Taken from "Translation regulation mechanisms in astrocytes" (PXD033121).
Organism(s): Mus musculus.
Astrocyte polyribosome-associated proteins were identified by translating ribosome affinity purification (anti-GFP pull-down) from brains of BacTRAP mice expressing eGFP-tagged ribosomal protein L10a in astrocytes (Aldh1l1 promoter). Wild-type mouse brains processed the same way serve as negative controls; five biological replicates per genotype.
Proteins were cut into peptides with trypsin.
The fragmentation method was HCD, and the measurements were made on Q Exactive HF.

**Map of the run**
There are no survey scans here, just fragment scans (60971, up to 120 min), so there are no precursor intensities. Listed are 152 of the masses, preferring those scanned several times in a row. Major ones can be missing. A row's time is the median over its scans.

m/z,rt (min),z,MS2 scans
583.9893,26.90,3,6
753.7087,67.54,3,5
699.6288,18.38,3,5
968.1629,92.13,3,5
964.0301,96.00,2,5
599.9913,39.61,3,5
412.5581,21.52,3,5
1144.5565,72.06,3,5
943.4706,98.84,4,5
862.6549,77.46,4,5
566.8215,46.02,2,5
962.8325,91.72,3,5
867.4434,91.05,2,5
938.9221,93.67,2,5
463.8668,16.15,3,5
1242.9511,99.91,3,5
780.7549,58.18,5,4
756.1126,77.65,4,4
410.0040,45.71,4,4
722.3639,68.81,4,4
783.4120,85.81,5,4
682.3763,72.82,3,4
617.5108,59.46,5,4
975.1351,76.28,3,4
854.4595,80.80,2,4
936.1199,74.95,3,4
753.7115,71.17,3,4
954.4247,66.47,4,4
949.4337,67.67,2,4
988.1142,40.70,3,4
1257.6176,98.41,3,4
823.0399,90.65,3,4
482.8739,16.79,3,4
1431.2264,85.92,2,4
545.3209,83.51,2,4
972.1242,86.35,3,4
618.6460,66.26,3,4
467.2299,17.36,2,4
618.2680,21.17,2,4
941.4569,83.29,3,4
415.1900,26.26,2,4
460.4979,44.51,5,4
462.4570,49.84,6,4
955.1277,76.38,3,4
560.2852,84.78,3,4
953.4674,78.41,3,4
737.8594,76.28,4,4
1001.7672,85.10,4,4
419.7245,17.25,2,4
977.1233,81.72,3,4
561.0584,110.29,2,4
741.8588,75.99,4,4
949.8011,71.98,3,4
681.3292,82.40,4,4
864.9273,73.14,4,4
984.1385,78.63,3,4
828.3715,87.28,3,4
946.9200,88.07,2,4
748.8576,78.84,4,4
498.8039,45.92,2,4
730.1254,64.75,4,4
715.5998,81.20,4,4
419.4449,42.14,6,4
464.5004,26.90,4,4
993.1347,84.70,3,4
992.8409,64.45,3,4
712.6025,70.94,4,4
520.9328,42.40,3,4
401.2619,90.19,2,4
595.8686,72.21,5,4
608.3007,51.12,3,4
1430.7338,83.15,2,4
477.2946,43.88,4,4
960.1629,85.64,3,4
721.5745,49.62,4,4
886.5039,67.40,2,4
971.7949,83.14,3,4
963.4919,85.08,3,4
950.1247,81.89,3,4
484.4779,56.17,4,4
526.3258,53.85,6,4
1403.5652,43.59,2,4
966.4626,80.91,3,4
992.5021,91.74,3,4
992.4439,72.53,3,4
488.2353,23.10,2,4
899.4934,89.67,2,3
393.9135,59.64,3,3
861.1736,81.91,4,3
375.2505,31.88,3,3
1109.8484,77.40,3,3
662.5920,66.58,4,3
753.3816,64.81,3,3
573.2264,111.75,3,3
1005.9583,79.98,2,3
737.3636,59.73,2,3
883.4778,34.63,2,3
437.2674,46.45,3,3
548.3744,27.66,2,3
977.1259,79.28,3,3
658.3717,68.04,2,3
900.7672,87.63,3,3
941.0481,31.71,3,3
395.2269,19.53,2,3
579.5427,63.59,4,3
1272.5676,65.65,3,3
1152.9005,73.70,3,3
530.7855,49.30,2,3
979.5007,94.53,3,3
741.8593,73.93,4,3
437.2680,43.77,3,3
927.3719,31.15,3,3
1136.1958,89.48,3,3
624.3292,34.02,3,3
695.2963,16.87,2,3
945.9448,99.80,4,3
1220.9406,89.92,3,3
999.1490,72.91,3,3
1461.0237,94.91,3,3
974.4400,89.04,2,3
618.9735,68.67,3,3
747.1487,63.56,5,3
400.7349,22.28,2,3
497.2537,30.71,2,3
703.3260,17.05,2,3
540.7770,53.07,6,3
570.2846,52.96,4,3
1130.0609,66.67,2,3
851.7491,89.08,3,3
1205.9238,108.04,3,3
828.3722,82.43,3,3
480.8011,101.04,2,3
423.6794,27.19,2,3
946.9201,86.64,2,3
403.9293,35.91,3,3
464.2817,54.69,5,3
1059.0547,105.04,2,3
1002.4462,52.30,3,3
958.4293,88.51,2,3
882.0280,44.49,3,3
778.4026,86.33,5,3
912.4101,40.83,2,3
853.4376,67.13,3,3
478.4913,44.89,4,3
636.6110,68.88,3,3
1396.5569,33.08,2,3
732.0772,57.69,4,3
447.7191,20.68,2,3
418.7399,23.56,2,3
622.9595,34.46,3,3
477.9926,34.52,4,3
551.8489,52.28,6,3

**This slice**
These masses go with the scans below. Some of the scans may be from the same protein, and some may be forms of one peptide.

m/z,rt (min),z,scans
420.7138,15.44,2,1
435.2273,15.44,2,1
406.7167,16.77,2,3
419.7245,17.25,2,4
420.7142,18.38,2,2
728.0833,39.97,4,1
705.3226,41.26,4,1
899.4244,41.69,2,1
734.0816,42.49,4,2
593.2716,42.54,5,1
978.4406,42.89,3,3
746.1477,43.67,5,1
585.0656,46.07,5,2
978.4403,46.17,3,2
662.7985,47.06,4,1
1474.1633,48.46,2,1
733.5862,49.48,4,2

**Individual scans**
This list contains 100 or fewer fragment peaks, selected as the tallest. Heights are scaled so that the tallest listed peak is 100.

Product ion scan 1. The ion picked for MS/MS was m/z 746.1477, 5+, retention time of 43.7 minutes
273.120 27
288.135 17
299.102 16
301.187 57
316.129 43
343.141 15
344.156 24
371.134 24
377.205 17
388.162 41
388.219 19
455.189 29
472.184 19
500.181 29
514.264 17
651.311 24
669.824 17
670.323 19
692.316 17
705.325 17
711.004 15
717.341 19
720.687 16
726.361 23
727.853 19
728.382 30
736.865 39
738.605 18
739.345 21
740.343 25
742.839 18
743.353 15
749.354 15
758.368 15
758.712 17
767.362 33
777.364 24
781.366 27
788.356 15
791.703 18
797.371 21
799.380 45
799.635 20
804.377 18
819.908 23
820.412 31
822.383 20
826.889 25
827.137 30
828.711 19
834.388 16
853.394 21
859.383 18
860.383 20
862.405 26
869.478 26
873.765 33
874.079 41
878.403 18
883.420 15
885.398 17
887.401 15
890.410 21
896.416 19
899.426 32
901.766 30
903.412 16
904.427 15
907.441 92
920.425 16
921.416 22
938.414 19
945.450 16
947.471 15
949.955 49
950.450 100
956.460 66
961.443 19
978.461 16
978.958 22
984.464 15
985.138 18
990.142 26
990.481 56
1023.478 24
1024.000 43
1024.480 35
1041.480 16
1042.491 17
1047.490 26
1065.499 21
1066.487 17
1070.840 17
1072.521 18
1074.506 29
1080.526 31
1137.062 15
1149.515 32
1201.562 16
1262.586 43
Fragment annotation:
y24 3+ 907.441
y25 3+ 956.460
y3 301.187
y26 3+ isotope 990.481
b3 388.162
y13 2+ 736.865
y23 3+ 873.765
y22 3+ 820.412
y19 2+ 1080.526
b4-NH3 500.181
internal GNT 273.120
y26 3+ 990.142
internal AGNT 344.156
b3-NH3 371.134
y4 388.219
y13-H2O 2+ 727.853
y29 3+ 1070.840
y19 3+ 720.687
y20 2+ 1137.062
y17 2+ 947.471
Possible peptides:
- SNWEAGNTFTC(cam)SVLHEGLHNHHTEKS(fo)LSHSPGK (prob. 0.10)
- SNWEAGNTFTC(cam)SVLHEGLHNHHTEKSLS(fo)HSPGK (prob. 0.10)
- SNWEAGNTFTC(cam)SVLHEGLHNHHT(fo)EKSLSHSPGK (prob. 0.05)

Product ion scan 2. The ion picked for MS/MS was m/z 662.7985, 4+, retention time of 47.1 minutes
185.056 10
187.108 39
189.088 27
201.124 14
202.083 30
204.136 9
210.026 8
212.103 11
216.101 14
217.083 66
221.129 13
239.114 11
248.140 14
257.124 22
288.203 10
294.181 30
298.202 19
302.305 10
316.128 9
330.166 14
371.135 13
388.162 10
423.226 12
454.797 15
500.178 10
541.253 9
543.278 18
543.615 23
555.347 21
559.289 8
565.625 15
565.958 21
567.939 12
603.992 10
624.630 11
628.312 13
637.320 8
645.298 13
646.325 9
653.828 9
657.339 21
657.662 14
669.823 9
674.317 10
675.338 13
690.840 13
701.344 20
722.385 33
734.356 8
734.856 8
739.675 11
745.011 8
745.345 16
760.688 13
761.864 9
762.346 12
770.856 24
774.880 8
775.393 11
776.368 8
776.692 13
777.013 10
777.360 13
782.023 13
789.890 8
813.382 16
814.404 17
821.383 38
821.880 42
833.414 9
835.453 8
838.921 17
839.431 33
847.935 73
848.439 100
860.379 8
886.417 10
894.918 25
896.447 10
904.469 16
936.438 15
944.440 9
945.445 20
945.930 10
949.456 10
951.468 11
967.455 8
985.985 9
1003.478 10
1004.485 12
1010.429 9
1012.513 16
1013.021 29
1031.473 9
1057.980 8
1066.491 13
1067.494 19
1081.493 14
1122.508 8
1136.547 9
Fragment annotation:
y14 2+ isotope 821.880
y14 2+ 821.383
b2 202.083
y15 2+ 894.918
y13 2+ 770.856
y2 257.124
y16 2+ 945.445
y16-H2O 2+ 936.438
y9 1081.493
b3-NH3 371.135
y19 2+ 1066.491
y12 2+ 690.840
y13-NH3 2+ 762.346
y2-H2O 239.114
b4-NH3 500.178
y15-NH3 2+ 886.417
b2-NH3 185.056
b3 388.162
y8 944.440
y9 2+ 541.253
y13-H2O 2+ 761.864
y20-NH3 2+ 1122.508
y19-NH3 2+ 1057.980
Possible peptides:
- SNWEAGNTFTC(cam)SVLHEGLHNHHT (prob. 0.99)

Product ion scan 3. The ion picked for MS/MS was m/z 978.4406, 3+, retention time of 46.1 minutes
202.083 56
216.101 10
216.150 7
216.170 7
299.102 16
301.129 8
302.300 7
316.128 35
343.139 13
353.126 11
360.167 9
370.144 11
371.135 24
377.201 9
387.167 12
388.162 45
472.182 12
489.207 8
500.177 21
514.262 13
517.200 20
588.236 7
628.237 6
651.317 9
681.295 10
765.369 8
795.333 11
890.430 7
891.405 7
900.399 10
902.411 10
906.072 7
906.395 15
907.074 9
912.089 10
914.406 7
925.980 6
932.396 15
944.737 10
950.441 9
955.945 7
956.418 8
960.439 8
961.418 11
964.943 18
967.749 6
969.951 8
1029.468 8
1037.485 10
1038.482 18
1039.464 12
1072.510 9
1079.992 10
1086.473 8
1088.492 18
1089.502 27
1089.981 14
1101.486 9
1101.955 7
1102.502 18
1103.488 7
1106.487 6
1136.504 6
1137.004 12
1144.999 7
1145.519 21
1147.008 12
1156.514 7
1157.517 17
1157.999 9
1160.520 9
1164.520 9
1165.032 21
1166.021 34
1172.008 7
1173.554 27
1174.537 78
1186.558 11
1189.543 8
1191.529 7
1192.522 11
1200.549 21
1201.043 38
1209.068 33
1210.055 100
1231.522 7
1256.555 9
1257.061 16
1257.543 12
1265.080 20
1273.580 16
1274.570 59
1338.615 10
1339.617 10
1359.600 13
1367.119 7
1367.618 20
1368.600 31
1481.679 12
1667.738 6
Compared with scan 2, this peptide measures about 285.14 Da heavier. Recurring here: scan 2's b2 and b3. Shifted by that mass, divided by the ion's charge: scan 2's y15 2+ to 1037.485 (y17 2+ here), y19 2+ to 1209.068 (y21 2+ here).
Fragment annotation:
b2 202.083
b3 388.162
y21-NH3 2+ isotope 1201.043
y21 2+ 1209.068
y20 2+ 1173.554
b3-NH3 371.135
y21-NH3 2+ 1200.549
b4-NH3 500.177
y20-NH3 2+ 1165.032
y22-NH3 2+ 1265.080
b4 517.200
y22 2+ 1273.580
y4 514.262
internal WEA 387.167
y19-NH3 2+ isotope 1137.004
b3-H2O 370.144
y17 2+ 1037.485
y11 isotope 1339.617
y11 1338.615
y7 902.411
y20-H2O 2+ 1164.520
y3 377.201
y9 1072.510
a3 360.167
y5 651.317
a4 489.207
y6 765.369
b5 588.236
b6-NH3 628.237
y19-NH3 2+ 1136.504
Possible peptides:
- SNWEAGNTFTC(cam)S(fo)VLHEGLHNHHTEK (prob. 0.55)
- SNWEAGNTFT(fo)C(cam)SVLHEGLHNHHTEK (prob. 0.30)

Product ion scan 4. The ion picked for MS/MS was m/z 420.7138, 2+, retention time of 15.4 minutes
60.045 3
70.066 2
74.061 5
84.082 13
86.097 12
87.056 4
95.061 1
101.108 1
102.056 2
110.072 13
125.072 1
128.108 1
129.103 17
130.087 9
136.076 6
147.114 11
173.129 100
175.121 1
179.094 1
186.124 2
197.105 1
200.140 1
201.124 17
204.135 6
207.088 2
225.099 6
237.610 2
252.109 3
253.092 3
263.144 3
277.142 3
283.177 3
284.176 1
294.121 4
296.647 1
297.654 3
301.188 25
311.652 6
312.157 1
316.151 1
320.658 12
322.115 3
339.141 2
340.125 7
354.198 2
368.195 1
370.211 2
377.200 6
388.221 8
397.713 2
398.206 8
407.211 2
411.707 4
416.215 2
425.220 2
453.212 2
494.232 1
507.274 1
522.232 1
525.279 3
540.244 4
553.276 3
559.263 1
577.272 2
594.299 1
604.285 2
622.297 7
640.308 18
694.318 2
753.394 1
Fragment annotation:
a2 173.129
y3 301.188
y6 640.308
y1-H2O 129.103
b2 201.124
imm H 110.072
imm K-NH3 84.082
y6 2+ 320.658
imm L/I 86.097
y1 147.114
y1-NH3 130.087
y4 388.221
y6-H2O 622.297
internal S(fo)HS 340.125
y7 2+ 377.200
internal HS 225.099
y6-H2O 2+ 311.652
y2 204.135
b5 540.244
parent-H2O 2+ 411.707
internal S(fo)HS-H2O 322.115
a1 60.045
y5 2+ 263.144
y3-H2O 283.177
y5 525.279
imm P 70.066
b7 694.318
internal HS-H2O 207.088
y2-H2O 186.124
b4 453.212
y4-H2O 370.211
y7-H2O 2+ 368.195
y5-H2O 507.274
b5-H2O 522.232
internal HS-CO 197.105
imm K 101.108
y7 753.394
b3 316.151
Possible peptides:
- SLS(fo)HSPGK (prob. 0.85)

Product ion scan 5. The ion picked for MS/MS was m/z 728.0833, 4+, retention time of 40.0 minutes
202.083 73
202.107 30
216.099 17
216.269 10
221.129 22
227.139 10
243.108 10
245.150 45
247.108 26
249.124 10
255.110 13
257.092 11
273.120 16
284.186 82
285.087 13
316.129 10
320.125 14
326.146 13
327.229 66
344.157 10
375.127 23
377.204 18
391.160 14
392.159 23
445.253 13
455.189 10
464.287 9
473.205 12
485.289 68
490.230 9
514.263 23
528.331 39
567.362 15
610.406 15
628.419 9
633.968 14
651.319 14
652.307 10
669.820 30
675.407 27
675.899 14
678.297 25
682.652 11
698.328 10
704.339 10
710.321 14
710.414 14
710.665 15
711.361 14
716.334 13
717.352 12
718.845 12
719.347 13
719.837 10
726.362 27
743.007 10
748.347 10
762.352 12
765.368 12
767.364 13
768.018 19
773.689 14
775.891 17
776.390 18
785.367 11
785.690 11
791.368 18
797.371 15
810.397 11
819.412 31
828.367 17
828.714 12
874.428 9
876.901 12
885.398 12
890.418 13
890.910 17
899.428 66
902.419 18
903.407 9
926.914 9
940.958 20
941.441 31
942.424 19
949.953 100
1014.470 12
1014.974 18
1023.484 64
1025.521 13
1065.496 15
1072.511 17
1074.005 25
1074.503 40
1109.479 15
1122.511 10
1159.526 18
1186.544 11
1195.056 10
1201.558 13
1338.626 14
Fragment annotation:
y16 2+ 949.953
b2 202.083
y15 2+ 899.428
y17 2+ 1023.484
y18 2+ isotope 1074.503
y14 2+ 819.412
y24 3+ 941.441
y11 2+ 669.820
y12 2+ 726.362
y18 2+ 1074.005
b3-NH3 375.127
b3 392.159
y4 514.263
y16-H2O 2+ 940.958
y17-NH3 2+ 1014.974
y13 2+ isotope 776.390
y20 2+ 1159.526
y7 902.419
y3 377.204
y9 1072.511
y13 2+ 775.891
internal NT 216.099
y15-NH3 2+ 890.910
internal GNT 273.120
y18-NH3 2+ 1065.496
y11 1338.626
y5 651.319
internal W(kyn)EA 391.160
internal W(kyn)E 320.125
y18 3+ 716.334
internal GNT-H2O 255.110
y15-H2O 2+ 890.418
y10 1201.558
y12-H2O 2+ 717.352
y6 765.368
y17-H2O 2+ 1014.470
y7-NH3 885.398
y14-H2O 2+ 810.397
y21-NH3 2+ 1186.544
y17 3+ 682.652
internal AGN 243.108
y19-NH3 2+ 1122.511
y4-NH3 2+ 249.124
y21 2+ 1195.056
internal AGNT 344.157
y6-NH3 748.347
y23 3+ 903.407
Possible peptides:
- SNW(kyn)EAGNTFTC(cam)SVLHEGLHNHHTEK (prob. 0.90)

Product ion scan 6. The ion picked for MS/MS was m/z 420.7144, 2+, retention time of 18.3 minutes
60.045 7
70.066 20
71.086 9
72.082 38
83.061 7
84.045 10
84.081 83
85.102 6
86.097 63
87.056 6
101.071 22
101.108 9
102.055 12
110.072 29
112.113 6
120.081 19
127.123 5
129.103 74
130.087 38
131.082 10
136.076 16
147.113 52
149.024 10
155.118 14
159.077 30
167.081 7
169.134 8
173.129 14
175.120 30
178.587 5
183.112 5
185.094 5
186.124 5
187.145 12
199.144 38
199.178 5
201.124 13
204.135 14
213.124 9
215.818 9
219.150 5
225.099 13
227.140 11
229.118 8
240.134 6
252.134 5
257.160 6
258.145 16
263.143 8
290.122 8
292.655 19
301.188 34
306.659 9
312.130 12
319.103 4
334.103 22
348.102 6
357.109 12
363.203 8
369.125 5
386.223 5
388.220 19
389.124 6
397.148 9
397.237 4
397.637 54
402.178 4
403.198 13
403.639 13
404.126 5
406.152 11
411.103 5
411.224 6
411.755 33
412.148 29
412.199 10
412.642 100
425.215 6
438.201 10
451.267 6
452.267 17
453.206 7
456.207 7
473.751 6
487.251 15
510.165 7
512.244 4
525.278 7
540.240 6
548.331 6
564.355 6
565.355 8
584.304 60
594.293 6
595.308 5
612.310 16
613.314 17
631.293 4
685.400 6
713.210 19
Same precursor as scan 4, but 3 min later. A modification may sit on another residue here, which would move the fragments between the two sites. The peaks in common include that scan's b4, b5, y1, y2, y3, y4, y5 and y5 2+.
Fragment annotation:
imm K-NH3 84.081
y1-H2O 129.103
imm L/I 86.097
y1 147.113
y1-NH3 130.087
y3 301.188
imm H 110.072
imm P 70.066
y4 388.220
y6 612.310
y2 204.135
a2 201.124
internal SHS 312.130
parent-NH3 2+ 412.199
imm K 101.108
y6 2+ 306.659
b2 229.118
y5 2+ 263.143
y7 2+ 363.203
y5 525.278
b4 453.206
imm S 60.045
a4 425.215
b5 540.240
y2-H2O 186.124
a5 512.244
Possible peptides:
- (fo)-SLSHSPGK (prob. 0.55)
- S(fo)LSHSPGK (prob. 0.35)

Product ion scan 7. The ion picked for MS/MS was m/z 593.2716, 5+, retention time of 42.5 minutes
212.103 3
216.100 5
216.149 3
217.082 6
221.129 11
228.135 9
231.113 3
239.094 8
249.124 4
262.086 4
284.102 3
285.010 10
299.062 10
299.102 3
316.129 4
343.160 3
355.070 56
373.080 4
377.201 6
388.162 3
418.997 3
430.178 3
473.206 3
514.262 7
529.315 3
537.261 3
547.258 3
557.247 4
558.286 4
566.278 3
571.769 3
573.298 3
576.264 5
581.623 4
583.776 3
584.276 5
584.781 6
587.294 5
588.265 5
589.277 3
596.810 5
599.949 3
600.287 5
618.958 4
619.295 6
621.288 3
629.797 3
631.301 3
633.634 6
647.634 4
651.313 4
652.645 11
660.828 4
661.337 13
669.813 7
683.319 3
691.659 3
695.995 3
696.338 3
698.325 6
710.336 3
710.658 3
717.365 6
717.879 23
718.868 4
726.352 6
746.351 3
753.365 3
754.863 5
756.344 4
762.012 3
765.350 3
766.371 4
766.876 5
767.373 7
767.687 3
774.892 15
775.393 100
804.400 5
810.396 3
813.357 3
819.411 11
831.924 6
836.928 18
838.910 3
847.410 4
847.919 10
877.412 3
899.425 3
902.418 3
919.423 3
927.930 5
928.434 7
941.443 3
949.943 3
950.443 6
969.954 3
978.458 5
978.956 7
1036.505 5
Compared with scan 5, the neutral mass is about 53.02 Da heavier. Shared peaks include that scan's y3, y4, y5, y6 and y7.
Fragment annotation:
y16 3+ 652.645
y14 2+ 847.919
y4 514.262
y16 2+ isotope 978.956
y15 2+ isotope 928.434
y3 377.201
y15 3+ isotope 619.295
y11 2+ 698.325
y12 2+ 754.863
y16 2+ 978.458
y15 2+ 927.930
y13 2+ 804.400
y5 651.313
y15 3+ 618.958
y4-NH3 2+ 249.124
y6 765.350
y7 902.418
y10-NH3 2+ 621.288
y15-NH3 2+ 919.423
y12-NH3 2+ 746.351
b3 388.162
y14-H2O 2+ 838.910
y16-NH3 2+ 969.954
y10 2+ 629.797
Possible peptides:
- SNWEAGNTFTC(cam)SVLHE(cam)GLHNHHTEK (prob. 0.60)
- SNWEAGNTFTC(cam)SVLH(cam)EGLHNHHTEK (prob. 0.05)
- SNWEAGNTFTC(cam)SVLHEGLH(cam)NHHTEK (prob. 0.05)

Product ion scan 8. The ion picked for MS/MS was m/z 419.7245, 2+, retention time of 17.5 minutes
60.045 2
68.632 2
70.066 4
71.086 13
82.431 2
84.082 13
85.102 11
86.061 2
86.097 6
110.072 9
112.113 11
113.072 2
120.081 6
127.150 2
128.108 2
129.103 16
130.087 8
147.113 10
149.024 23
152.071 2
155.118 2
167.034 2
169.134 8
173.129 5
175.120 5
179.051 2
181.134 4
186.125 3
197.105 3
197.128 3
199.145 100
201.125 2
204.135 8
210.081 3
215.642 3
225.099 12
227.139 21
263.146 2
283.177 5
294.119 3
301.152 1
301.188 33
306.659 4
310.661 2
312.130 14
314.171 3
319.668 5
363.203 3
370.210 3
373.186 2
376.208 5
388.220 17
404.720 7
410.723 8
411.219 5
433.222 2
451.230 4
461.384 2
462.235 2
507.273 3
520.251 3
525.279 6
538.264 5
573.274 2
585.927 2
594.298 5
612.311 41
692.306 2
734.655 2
Relative to scan 4, the neutral mass is about 1.98 Da lighter. The peaks in common include that scan's y1, y2, y3, y4, y5 and y5 2+. Moved by the same mass: that scan's b3 to 314.171, b4 to 451.230, b5 to 538.264.
Fragment annotation:
a2 199.145
y6 612.311
y3 301.188
b2 227.139
y4 388.220
y1-H2O 129.103
internal SHS 312.130
imm K-NH3 84.082
internal SH 225.099
y1 147.113
imm H 110.072
y2 204.135
y1-NH3 130.087
parent-H2O 2+ 410.723
y5 525.279
imm L/I 86.097
internal LS-CO 173.129
y6-H2O 594.298
b5 538.264
y3-H2O 283.177
b4 451.230
y6 2+ 306.659
imm P 70.066
y2-H2O 186.125
internal SHS-H2O 294.119
internal SH-CO 197.105
y5-H2O 507.273
b3 314.171
b5-H2O 520.251
y4-H2O 370.210
y7 2+ 363.203
internal LS 201.125
b4-H2O 433.222
a1 86.061
imm S 60.045
y5 2+ 263.146
Possible peptides:
- (+26)-SLSHSPGK (prob. 0.80)

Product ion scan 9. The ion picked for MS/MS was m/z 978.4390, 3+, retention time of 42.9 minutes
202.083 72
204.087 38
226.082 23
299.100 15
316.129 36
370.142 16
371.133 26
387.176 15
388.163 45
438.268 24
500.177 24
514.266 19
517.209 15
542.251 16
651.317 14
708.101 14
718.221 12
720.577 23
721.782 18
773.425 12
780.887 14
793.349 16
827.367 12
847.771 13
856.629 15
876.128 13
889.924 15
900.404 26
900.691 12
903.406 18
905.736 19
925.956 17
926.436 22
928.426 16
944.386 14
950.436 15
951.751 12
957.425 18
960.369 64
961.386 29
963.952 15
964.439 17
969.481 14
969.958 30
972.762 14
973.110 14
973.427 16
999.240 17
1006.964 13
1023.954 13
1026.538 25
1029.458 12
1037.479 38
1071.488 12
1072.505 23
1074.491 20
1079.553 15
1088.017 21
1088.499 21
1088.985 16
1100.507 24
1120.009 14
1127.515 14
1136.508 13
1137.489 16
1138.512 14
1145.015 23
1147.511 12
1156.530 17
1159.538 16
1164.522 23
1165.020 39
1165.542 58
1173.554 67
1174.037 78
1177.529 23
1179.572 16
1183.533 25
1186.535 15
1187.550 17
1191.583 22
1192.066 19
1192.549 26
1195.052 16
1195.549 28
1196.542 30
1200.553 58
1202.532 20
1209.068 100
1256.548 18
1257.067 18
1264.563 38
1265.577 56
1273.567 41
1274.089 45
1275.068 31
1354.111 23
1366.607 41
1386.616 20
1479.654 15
Relative to scan 2, this peptide measures about 285.13 Da heavier. The peaks in common include that scan's b2 and b3. Shifted by that mass, divided by the ion's charge: scan 2's y2 to 542.251 (y4 here), y9 to 1366.607 (y11 here), y14 2+ to 963.952 (y16 2+ here), y15 2+ to 1037.479 (y17 2+ here), y16 2+ to 1088.017 (y18 2+ here).
Fragment annotation:
y21 2+ 1209.068
b2 202.083
y20 2+ 1173.554
y21-NH3 2+ 1200.553
b3 388.163
y11 1366.607
y22 2+ 1273.567
y20-NH3 2+ 1165.020
y17 2+ 1037.479
y22-H2O 2+ 1264.563
b21 2+ 1196.542
b3-NH3 371.133
b4-NH3 500.177
y9 1100.507
y19 2+ 1145.015
y20-H2O 2+ 1164.522
y18 2+ 1088.017
b22-NH3 2+ 1256.548
y6 793.349
y4 542.251
y16 2+ 963.952
b4 517.209
parent-NH3 3+ 972.762
y13-H2O 2+ 780.887
y19-NH3 2+ 1136.508
Possible peptides:
- SNWEAGNTFTC(cam)SVLHEGLHNHHTEK(fo) (prob. 0.65)
- SNWEAGNTFTC(cam)SVLHEGLHNHHT(fo)EK (prob. 0.15)

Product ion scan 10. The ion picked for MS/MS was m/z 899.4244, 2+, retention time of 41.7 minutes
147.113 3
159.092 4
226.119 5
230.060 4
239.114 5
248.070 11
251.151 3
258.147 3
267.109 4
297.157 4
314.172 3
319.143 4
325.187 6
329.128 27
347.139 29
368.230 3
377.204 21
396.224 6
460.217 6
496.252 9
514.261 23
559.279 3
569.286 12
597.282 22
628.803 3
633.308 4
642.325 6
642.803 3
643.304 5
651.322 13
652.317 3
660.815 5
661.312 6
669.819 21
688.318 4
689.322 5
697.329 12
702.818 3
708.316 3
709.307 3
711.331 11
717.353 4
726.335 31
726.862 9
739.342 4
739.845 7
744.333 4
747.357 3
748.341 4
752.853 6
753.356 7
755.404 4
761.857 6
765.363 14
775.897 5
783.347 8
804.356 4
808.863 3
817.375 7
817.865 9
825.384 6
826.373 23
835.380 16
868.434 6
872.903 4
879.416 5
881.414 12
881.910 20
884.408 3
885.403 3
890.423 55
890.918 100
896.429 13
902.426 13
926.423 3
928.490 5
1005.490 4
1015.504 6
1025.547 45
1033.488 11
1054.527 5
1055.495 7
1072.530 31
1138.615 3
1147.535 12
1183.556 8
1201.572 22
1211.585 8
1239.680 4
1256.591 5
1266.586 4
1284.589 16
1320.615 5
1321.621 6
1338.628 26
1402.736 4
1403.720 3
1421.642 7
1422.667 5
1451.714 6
Compared with scan 5, this peptide measures about 1111.47 Da lighter. Recurring here: that scan's y5, y6, y7, y9, y10, y11, y11 2+ and y13 2+.
Fragment annotation:
parent-NH3 2+ 890.918
parent-H2O 2+ 890.423
y9 1072.530
b3 347.139
b3-H2O 329.128
y11 1338.628
b14 2+ 826.373
y4 514.261
y10 1201.572
b5 597.282
y3 377.204
y11 2+ 669.819
b11 1284.589
y6 765.363
y5 651.322
y7 902.426
b8 896.429
b10 1147.535
a5 569.286
b9 1033.488
b12 2+ 711.331
b2 248.070
y4-H2O 496.252
b14-NH3 2+ 817.865
b7 783.347
y10-H2O 1183.556
b13-H2O 2+ isotope 753.356
y9-NH3 1055.495
b12 1421.642
b14-H2O 2+ 817.375
b13 2+ 761.857
y11-NH3 2+ 661.312
b13-H2O 2+ 752.853
a8 868.434
y8 1015.504
y12 1451.714
y11-H2O isotope 1321.621
y9-H2O 1054.527
internal HT 239.114
y11-H2O 1320.615
y13 2+ 775.897
y11-H2O 2+ 660.815
b11 2+ isotope 643.304
a11 1256.591
internal HE 267.109
y5-H2O 633.308
b2-H2O 230.060
y6-NH3 748.341
y12-H2O 2+ 717.353
a9 1005.490
b11-H2O 1266.586
a3 319.143
y7-NH3 885.403
b6-H2O 708.316
b11 2+ 642.803
y7-H2O 884.408
y6-H2O 747.357
y1 147.113
internal LH 251.151
y2-H2O 258.147
b12-NH3 2+ 702.818
Possible peptides:
- C(cam)SVLHEGLHNHHTEK (prob. 0.99)

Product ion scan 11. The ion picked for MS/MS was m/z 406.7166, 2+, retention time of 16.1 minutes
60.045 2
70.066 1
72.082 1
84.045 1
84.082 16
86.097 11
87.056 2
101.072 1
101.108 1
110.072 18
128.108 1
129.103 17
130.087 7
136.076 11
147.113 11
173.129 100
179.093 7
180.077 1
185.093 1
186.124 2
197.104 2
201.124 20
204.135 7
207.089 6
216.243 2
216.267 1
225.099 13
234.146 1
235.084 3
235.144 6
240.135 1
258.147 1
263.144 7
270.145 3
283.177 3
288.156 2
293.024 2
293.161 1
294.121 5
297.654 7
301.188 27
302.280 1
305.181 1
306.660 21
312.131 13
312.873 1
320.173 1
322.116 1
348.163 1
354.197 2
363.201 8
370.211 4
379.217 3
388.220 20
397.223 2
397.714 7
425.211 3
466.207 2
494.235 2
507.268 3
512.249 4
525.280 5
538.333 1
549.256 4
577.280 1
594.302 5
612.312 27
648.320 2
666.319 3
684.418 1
Compared with scan 4, the neutral mass is about 27.99 Da lighter. Recurring here: scan 4's b2, y1, y2, y3, y4, y5 and y5 2+. Shifted by that mass, divided by the ion's charge: scan 4's b3 to 288.156, b5 to 512.249, b7 to 666.319, y6 to 612.312, y6 2+ to 306.660.
Fragment annotation:
a2 173.129
y6 612.312
y3 301.188
y6 2+ 306.660
b2 201.124
y4 388.220
imm H 110.072
y1-H2O 129.103
imm K-NH3 84.082
internal SH 225.099
internal SHS 312.131
imm L/I 86.097
y1 147.113
y7 2+ 363.201
y6-H2O 2+ 297.654
y5 2+ 263.144
y1-NH3 130.087
parent-H2O 2+ 397.714
y2 204.135
internal SH-H2O 207.089
y5 525.280
internal SHS-H2O 294.121
y6-H2O 594.302
b5 512.249
y4-H2O 370.211
b3-H2O 270.145
y5-H2O 507.268
y3-H2O 283.177
b7 666.319
y7-H2O 2+ 354.197
a1 60.045
b5-H2O 494.235
internal SH-CO 197.104
y2-H2O 186.124
b3 288.156
internal SP 185.093
imm P 70.066
imm K 101.108
Possible peptides:
- SLSHSPGK (prob. 0.99)

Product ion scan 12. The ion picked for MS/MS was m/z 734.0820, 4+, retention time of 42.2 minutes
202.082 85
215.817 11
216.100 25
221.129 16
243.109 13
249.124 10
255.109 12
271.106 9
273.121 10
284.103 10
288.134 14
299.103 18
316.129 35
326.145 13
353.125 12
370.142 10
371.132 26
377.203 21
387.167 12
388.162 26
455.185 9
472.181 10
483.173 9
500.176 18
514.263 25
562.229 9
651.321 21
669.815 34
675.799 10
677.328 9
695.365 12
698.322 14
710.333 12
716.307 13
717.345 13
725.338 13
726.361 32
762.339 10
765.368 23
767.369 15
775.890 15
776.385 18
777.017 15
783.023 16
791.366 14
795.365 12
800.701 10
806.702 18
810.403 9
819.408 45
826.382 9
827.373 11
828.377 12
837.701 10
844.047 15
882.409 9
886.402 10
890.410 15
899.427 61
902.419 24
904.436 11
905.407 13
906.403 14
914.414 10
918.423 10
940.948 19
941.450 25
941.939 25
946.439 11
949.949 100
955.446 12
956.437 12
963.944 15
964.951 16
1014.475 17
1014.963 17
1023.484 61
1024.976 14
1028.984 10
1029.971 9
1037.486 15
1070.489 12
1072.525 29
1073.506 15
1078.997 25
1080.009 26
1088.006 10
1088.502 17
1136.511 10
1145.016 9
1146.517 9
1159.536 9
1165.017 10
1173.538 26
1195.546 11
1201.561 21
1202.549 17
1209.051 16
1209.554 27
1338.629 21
Against scan 5, the neutral mass is about 23.99 Da heavier. Shared peaks include that scan's y11, y11 2+, y12 2+, y13 2+, y14 2+, y15 2+, y16 2+ and y17 2+.
Fragment annotation:
y16 2+ 949.949
b2 202.082
y15 2+ 899.427
y17 2+ 1023.484
y14 2+ 819.408
internal WE 316.129
y11 2+ 669.815
y12 2+ 726.361
y9 1072.525
y21 2+ isotope 1209.554
y20 2+ 1173.538
b3 388.162
b3-NH3 371.132
y18-H2O 2+ 1078.997
y16-H2O 2+ isotope 941.450
y4 514.263
y7 902.419
y6 765.368
y11 1338.629
y10 1201.561
y3 377.203
y5 651.321
y16-H2O 2+ 940.948
b4-NH3 500.176
y13 2+ isotope 776.385
y18 2+ isotope 1088.502
y17-H2O 2+ 1014.475
y17-NH3 2+ 1014.963
y21 2+ 1209.051
y13 2+ 775.890
internal WE-CO 288.134
internal AGN 243.109
internal WEA 387.167
y20-NH3 2+ 1165.017
y4-NH3 2+ 249.124
y18 2+ 1088.006
y19-NH3 2+ 1136.511
y19 2+ 1145.016
y14-H2O 2+ 810.403
Possible peptides:
- SNWEAGNT(fo)FTC(cam)SVLHEGLHNHHTEK (prob. 0.75)
- SNWEAGNTFT(fo)C(cam)SVLHEGLHNHHTEK (prob. 0.10)

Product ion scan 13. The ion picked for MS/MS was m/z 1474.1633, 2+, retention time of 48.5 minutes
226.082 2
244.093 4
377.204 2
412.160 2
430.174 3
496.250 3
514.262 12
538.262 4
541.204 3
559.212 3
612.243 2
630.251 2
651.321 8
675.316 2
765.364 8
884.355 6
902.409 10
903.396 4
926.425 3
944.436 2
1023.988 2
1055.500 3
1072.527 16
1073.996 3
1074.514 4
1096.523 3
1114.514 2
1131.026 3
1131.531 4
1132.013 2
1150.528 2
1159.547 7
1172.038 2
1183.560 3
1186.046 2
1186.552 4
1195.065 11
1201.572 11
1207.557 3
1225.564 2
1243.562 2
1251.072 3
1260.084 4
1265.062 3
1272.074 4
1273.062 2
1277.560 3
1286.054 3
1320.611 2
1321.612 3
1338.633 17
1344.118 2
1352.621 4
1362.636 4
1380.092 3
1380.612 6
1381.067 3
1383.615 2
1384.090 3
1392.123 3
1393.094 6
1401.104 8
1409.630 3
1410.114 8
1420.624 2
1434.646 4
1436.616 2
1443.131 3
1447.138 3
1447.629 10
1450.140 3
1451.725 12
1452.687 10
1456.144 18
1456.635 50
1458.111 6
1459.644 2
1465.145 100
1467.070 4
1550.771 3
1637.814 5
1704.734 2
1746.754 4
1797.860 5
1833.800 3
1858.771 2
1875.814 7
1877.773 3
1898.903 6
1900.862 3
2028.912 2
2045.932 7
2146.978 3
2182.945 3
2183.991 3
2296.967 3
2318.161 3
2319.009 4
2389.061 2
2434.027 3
Compared with scan 5, this peptide measures about 38.01 Da heavier. Recurring here: that scan's y6, y7, y9, y10, y11, y18 2+, y20 2+ and y21 2+. Moved by the same mass: that scan's b3 to 430.174.
Fragment annotation:
parent-H2O 2+ 1465.145
y11 1338.633
y9 1072.527
y4 514.262
y12 1451.725
y10 1201.572
y21 2+ 1195.065
y7 902.409
b24 2+ 1401.104
y6 765.364
y5 651.321
b18 2045.932
y20 2+ 1159.547
b16 1875.814
y16 1898.903
b8-H2O 884.355
y14 1637.814
y15 1797.860
y19 2+ isotope 1131.531
y23 2+ 1352.621
b2 244.093
y21-NH3 2+ 1186.552
b15 1746.754
b22 2+ 1286.054
b24-H2O 2+ 1392.123
b19 2182.945
b21 2434.027
b3 430.174
b4-H2O 541.204
y13 1550.771
y11-NH3 1321.612
b20 2296.967
y24 2+ 1409.630
y4-H2O 496.250
y10-H2O 1183.560
b4 559.212
y19 2+ 1131.026
y22-NH3 2+ 1251.072
y18 2+ 1073.996
b22-NH3 2+ 1277.560
y18 2146.978
y9-NH3 1055.500
b2-H2O 226.082
b18-NH3 2028.912
y20-H2O 2+ 1150.528
b5-H2O 612.243
b3-H2O 412.160
b5 630.251
y3 377.204
y23-NH3 2+ 1344.118
y11-H2O 1320.611
y21-H2O 2+ 1186.046
b16-NH3 1858.771
Possible peptides:
- (ac)-SNWEAGNTFTC(cam)SVLHEGLHNHHTEK (prob. 0.60)

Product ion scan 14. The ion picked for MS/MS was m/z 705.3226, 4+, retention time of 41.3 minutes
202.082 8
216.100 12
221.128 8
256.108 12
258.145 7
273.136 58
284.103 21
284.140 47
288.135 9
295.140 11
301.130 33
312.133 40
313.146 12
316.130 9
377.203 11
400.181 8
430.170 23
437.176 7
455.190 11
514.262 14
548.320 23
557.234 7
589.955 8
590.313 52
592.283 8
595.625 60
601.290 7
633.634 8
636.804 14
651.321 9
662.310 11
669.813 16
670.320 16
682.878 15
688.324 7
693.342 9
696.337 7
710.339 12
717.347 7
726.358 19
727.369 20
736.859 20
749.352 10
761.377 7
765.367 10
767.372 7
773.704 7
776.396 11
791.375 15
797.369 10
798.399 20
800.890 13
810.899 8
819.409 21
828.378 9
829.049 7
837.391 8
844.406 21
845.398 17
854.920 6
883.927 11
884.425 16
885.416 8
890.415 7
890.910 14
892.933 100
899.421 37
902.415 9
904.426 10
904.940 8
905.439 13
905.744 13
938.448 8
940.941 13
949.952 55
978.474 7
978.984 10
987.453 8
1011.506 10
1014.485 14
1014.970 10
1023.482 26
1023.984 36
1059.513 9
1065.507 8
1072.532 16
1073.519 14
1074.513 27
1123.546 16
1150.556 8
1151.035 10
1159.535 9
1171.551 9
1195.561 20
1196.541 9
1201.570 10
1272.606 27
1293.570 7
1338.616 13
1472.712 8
Relative to scan 10, the neutral mass is about 1020.43 Da heavier. The peaks in common include scan 10's y4, y5, y6, y7, y9, y10, y11 and y11 2+.
Fragment annotation:
a2 273.136
y16 2+ 949.952
y15 2+ 899.421
y17 2+ isotope 1023.984
b2 301.130
y17 2+ 1023.482
b3 430.170
b2-NH3 284.103
y14 2+ 819.409
y12 2+ 726.358
y9 1072.532
y7-H2O 884.425
y11 2+ isotope 670.320
y11 2+ 669.813
y4 514.262
y17-H2O 2+ 1014.485
y15-NH3 2+ 890.910
y16-H2O 2+ 940.941
y11 1338.616
y3 377.203
y17-NH3 2+ 1014.970
y6 765.367
y20-NH3 2+ 1151.035
y10 1201.570
y5 651.321
y20 2+ 1159.535
y7 902.415
y14-NH3 2+ 810.899
y10-H2O 2+ 592.283
y18-NH3 2+ 1065.507
y16 3+ 633.634
y2-H2O 258.145
y10 2+ 601.290
y12-H2O 2+ 717.347
y15-H2O 2+ 890.415
y13-NH3 2+ 767.372
Possible peptides:
- NWEAGNTFTC(cam)SVLHEGLHNHHTEK (prob. 0.99)

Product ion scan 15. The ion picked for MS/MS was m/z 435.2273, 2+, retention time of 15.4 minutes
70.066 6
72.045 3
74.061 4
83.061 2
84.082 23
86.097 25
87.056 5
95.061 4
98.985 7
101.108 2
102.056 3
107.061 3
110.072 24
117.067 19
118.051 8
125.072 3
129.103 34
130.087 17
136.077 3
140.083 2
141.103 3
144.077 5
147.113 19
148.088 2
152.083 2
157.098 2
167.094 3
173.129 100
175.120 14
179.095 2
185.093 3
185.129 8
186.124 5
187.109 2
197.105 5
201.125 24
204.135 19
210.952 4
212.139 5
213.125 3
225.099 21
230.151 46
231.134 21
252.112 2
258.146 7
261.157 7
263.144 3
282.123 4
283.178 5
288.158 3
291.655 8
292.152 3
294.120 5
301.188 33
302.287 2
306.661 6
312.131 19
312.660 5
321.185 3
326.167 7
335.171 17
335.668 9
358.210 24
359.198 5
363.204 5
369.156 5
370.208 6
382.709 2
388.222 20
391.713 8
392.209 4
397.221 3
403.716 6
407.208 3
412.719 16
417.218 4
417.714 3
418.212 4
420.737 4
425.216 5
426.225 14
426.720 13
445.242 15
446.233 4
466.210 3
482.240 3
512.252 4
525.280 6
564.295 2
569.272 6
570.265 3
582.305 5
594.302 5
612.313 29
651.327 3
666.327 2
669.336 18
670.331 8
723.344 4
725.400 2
Fragment annotation:
a2 173.129
y1-H2O 129.103
y3 301.188
imm L/I 86.097
imm H 110.072
b2 201.125
imm K-NH3 84.082
y4 388.222
y2 204.135
y1 147.113
y6 669.336
y1-NH3 130.087
y6 2+ 335.171
parent-H2O 2+ 426.225
parent-NH3 2+ 426.720
y7 2+ 391.713
y5 2+ 291.655
y6-H2O 2+ 326.167
imm P 70.066
b5 569.272
y4-H2O 370.208
y2-H2O 186.124
y3-H2O 283.178
internal SH(cam)S 369.156
y5 582.305
b7 723.344
internal SH(cam) 282.123
b4 482.240
y6-H2O 651.327
b3 288.158
internal SP 185.093
internal SH(cam)SP 466.210
b6 666.327
y7-H2O 2+ 382.709
y5-H2O 564.295
internal SP-CO 157.098
y2-NH3 187.109
imm K 101.108
Possible peptides:
- SLSH(cam)SPGK (prob. 0.50)
- (cam)-SLSHSPGK (prob. 0.15)

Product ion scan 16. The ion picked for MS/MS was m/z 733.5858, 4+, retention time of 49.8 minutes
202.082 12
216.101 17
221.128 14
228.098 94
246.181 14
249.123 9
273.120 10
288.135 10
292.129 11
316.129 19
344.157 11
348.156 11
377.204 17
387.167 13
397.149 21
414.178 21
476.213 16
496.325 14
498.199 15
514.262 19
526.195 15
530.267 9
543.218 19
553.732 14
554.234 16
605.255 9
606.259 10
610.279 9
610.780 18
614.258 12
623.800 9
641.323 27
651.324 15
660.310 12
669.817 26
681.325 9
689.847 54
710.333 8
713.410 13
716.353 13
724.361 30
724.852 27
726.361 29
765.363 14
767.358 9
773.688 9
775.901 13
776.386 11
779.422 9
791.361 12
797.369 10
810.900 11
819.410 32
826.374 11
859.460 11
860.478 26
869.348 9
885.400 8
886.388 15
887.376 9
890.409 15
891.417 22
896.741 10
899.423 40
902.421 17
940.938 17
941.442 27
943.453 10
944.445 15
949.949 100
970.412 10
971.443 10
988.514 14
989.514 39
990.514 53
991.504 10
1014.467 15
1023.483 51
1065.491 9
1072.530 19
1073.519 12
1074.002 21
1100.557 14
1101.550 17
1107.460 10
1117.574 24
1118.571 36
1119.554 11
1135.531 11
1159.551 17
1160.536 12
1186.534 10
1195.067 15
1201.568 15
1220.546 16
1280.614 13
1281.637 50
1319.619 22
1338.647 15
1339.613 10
Fragment annotation:
y16 2+ 949.949
b2 228.098
y17 2+ 1023.483
y15 2+ 899.423
y14 2+ 819.410
y12 2+ 726.361
y16-NH3 2+ 941.442
y11 2+ 669.817
y18 2+ 1074.002
b3 414.178
b3-NH3 397.149
internal WE 316.129
y9 1072.530
b4 543.218
y4 514.262
y7 902.421
y16-H2O 2+ 940.938
y3 377.204
y20 2+ 1159.551
y17-H2O 2+ 1014.467
y10 1201.568
y15-H2O 2+ 890.409
b4-NH3 526.195
y11 1338.647
y21 2+ 1195.067
y5 651.324
y6 765.363
y13 2+ 775.901
y18 3+ 716.353
internal WEA 387.167
b5 614.258
y14-NH3 2+ 810.900
internal AGNT 344.157
y21-NH3 2+ 1186.534
internal WE-CO 288.135
internal GNT 273.120
y4-NH3 2+ 249.123
y18-NH3 2+ 1065.491
b8-NH3 869.348
y7-NH3 885.400
Possible peptides:
- (+26)-SNWEAGNTFTC(cam)SVLHEGLHNHHTEK (prob. 0.40)

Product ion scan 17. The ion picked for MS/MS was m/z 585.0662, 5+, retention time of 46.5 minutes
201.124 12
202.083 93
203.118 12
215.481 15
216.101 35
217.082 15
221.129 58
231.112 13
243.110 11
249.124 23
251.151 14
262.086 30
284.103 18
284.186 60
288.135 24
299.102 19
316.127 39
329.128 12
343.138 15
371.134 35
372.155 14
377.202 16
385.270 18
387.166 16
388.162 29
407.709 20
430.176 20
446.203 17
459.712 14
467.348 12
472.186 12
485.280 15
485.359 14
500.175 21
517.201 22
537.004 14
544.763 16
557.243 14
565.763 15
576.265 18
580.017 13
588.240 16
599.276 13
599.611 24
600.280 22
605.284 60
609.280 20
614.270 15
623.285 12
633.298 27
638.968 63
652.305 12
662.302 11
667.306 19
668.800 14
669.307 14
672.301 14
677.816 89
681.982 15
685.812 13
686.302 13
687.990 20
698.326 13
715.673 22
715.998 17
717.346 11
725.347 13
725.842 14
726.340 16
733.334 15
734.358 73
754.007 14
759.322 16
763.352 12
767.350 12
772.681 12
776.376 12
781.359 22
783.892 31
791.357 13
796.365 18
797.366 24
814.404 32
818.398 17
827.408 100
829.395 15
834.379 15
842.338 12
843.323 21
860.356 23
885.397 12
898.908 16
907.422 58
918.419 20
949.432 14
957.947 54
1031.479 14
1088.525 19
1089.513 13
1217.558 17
Fragment annotation:
y14 2+ 827.408
b2 202.083
y11 2+ 677.816
y12 2+ 734.358
y16 3+ 638.968
y15 3+ 605.284
y15 2+ 907.422
y16 2+ 957.947
internal WE 316.127
b3-NH3 371.134
y13 2+ 783.892
internal TC(cam) 262.086
b3 388.162
internal WE-CO 288.135
y4-NH3 2+ 249.124
b8 860.356
y10-H2O 2+ 600.280
b4 517.201
y6 781.359
b4-NH3 500.175
b8-NH3 843.323
y7 918.419
y10 2+ 609.280
y17 3+ 687.990
y9 1088.525
y10 1217.558
y14-H2O 2+ 818.398
y15-NH3 2+ 898.908
internal WEA 387.166
b5 588.240
y12-NH3 2+ isotope 726.340
y3 377.202
y9 2+ 544.763
y16-NH3 2+ 949.432
y11-NH3 2+ 669.307
y7 2+ 459.712
y12-NH3 2+ 725.842
internal LH 251.151
y17 2+ 1031.479
y12-H2O 2+ 725.347
b8-H2O 842.338
y6-H2O 763.352
internal AGN 243.110
Possible peptides:
- SNWEAGNTFTC(cam)SVLHEGLHNH(ox)HTEK (prob. 0.35)
- SNWEAGNTFTC(cam)SVLHEGLHNHH(ox)TEK (prob. 0.35)

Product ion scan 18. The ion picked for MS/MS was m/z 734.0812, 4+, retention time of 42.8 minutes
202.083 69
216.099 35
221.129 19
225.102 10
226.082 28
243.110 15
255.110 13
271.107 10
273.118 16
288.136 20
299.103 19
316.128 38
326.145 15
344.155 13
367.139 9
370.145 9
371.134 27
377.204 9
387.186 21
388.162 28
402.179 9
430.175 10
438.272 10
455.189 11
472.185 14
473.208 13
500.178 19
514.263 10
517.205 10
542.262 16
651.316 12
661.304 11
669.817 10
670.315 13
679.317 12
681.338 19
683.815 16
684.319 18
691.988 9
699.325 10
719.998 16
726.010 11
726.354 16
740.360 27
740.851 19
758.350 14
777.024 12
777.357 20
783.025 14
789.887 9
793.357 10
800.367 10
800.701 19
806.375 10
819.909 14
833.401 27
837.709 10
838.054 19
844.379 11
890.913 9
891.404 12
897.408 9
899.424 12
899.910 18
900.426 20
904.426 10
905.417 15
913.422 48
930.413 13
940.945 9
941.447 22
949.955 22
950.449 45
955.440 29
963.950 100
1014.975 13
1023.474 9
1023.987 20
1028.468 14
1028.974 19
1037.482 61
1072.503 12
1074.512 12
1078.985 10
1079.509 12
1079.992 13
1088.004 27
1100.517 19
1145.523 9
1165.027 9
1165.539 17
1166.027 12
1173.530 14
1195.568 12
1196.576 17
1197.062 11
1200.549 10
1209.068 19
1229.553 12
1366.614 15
Fragment annotation: no ion series assigned
Possible peptides: unidentified

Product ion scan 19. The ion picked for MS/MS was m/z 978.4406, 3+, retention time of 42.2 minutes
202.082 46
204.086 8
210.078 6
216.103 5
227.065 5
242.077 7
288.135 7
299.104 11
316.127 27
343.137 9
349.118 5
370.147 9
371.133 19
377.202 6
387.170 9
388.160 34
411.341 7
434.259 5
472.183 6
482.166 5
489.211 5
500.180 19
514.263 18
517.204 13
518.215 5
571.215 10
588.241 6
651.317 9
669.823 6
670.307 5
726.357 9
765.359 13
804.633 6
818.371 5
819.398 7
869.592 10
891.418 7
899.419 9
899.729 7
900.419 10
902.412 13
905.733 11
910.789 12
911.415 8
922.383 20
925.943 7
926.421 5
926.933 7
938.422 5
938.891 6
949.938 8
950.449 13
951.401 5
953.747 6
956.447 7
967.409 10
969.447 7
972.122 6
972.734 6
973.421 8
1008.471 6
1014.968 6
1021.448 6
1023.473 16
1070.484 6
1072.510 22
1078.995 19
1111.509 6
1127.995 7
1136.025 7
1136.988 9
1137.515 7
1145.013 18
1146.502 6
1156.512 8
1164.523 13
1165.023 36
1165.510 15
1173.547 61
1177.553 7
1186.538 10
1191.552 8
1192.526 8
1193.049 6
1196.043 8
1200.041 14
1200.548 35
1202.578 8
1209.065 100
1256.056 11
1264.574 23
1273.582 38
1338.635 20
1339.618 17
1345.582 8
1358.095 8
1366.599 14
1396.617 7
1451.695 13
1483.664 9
Relative to scan 5, the neutral mass is about 24.00 Da heavier. Shared peaks include that scan's y9, y11, y11 2+, y12 2+, y14 2+, y15 2+, y16 2+ and y17 2+. Moved by the same mass, divided by the ion's charge: that scan's y23 3+ to 911.415.
Fragment annotation:
y21 2+ 1209.065
y20 2+ 1173.547
b2 202.082
y22 2+ 1273.582
y20-NH3 2+ 1165.023
y21-NH3 2+ 1200.548
b3 388.160
internal WE 316.127
y22-H2O 2+ 1264.574
y9 1072.510
y11 1338.635
b16-H2O 2+ 922.383
y18-H2O 2+ 1078.995
b3-NH3 371.133
b4-NH3 500.180
y19 2+ 1145.013
y4 514.263
y17 2+ 1023.473
y23 2+ 1366.599
y21-H2O 2+ 1200.041
y7 902.412
y12 1451.695
b4 517.204
y6 765.359
y20-H2O 2+ 1164.523
b5-NH3 571.215
y12 2+ 726.357
y15 2+ 899.419
b3-H2O 370.147
y5 651.317
y23-NH3 2+ 1358.095
y16 2+ 949.938
y23 3+ 911.415
y14 2+ 819.398
internal WE-CO 288.135
y19-H2O 2+ 1136.025
y11 2+ 669.823
y3 377.202
y17-NH3 2+ 1014.968
b5 588.241
internal TC(cam)S 349.118
b17-NH3 2+ 951.401
Possible peptides:
- SNWEAGNT(fo)FTC(cam)SVLHEGLHNHHTEK (prob. 0.85)

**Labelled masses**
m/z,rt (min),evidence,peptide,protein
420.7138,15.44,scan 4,SLS(fo)HSPGK,Ighg1
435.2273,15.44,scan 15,SLSH(cam)SPGK (only a guess),"Ighg1, if the peptide is right"
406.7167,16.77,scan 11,SLSHSPGK,Ighg1
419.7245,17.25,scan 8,(+26)-SLSHSPGK (uncertain),"Ighg1, if the peptide is right"
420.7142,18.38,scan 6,(fo)-SLSHSPGK (site uncertain),Ighg1
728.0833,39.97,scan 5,SNW(kyn)EAGNTFTC(cam)SVLHEGLHNHHTEK,Ighg1
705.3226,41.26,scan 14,NWEAGNTFTC(cam)SVLHEGLHNHHTEK,Ighg1
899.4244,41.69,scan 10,C(cam)SVLHEGLHNHHTEK,Ighg1
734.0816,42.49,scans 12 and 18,SNWEAGNT(fo)FTC(cam)SVLHEGLHNHHTEK (site uncertain),Ighg1
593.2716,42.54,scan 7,SNWEAGNTFTC(cam)SVLHE(cam)GLHNHHTEK (uncertain),"Ighg1, if the peptide is right"
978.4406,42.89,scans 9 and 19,SNWEAGNT(fo)FTC(cam)SVLHEGLHNHHTEK,Ighg1
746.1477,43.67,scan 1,SNWEAGNTFTC(cam)SVLHEGLHNHHTEKS(fo)LSHSPGK (only a guess),"Ighg1, if the peptide is right"
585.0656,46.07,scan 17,SNWEAGNTFTC(cam)SVLHEGLHNH(ox)HTEK (only a guess),"Ighg1, if the peptide is right"
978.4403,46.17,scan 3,SNWEAGNTFTC(cam)S(fo)VLHEGLHNHHTEK (site uncertain),Ighg1
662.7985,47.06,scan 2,SNWEAGNTFTC(cam)SVLHEGLHNHHT,Ighg1
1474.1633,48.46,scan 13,(ac)-SNWEAGNTFTC(cam)SVLHEGLHNHHTEK (uncertain),"Ighg1, if the peptide is right"
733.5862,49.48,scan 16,(+26)-SNWEAGNTFTC(cam)SVLHEGLHNHHTEK (only a guess),"Ighg1, if the peptide is right"

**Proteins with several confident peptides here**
- Scans 2, 3, 4, 5, 6, 10, 11, 12, 14 and 19: 5 peptides of Ig gamma-1 chain C region secreted form (Ighg1, P01868). These scans cover residues 292-324 of its 324 residues. Scans 1, 7, 8, 9, 13, 15, 16 and 17 may belong here too.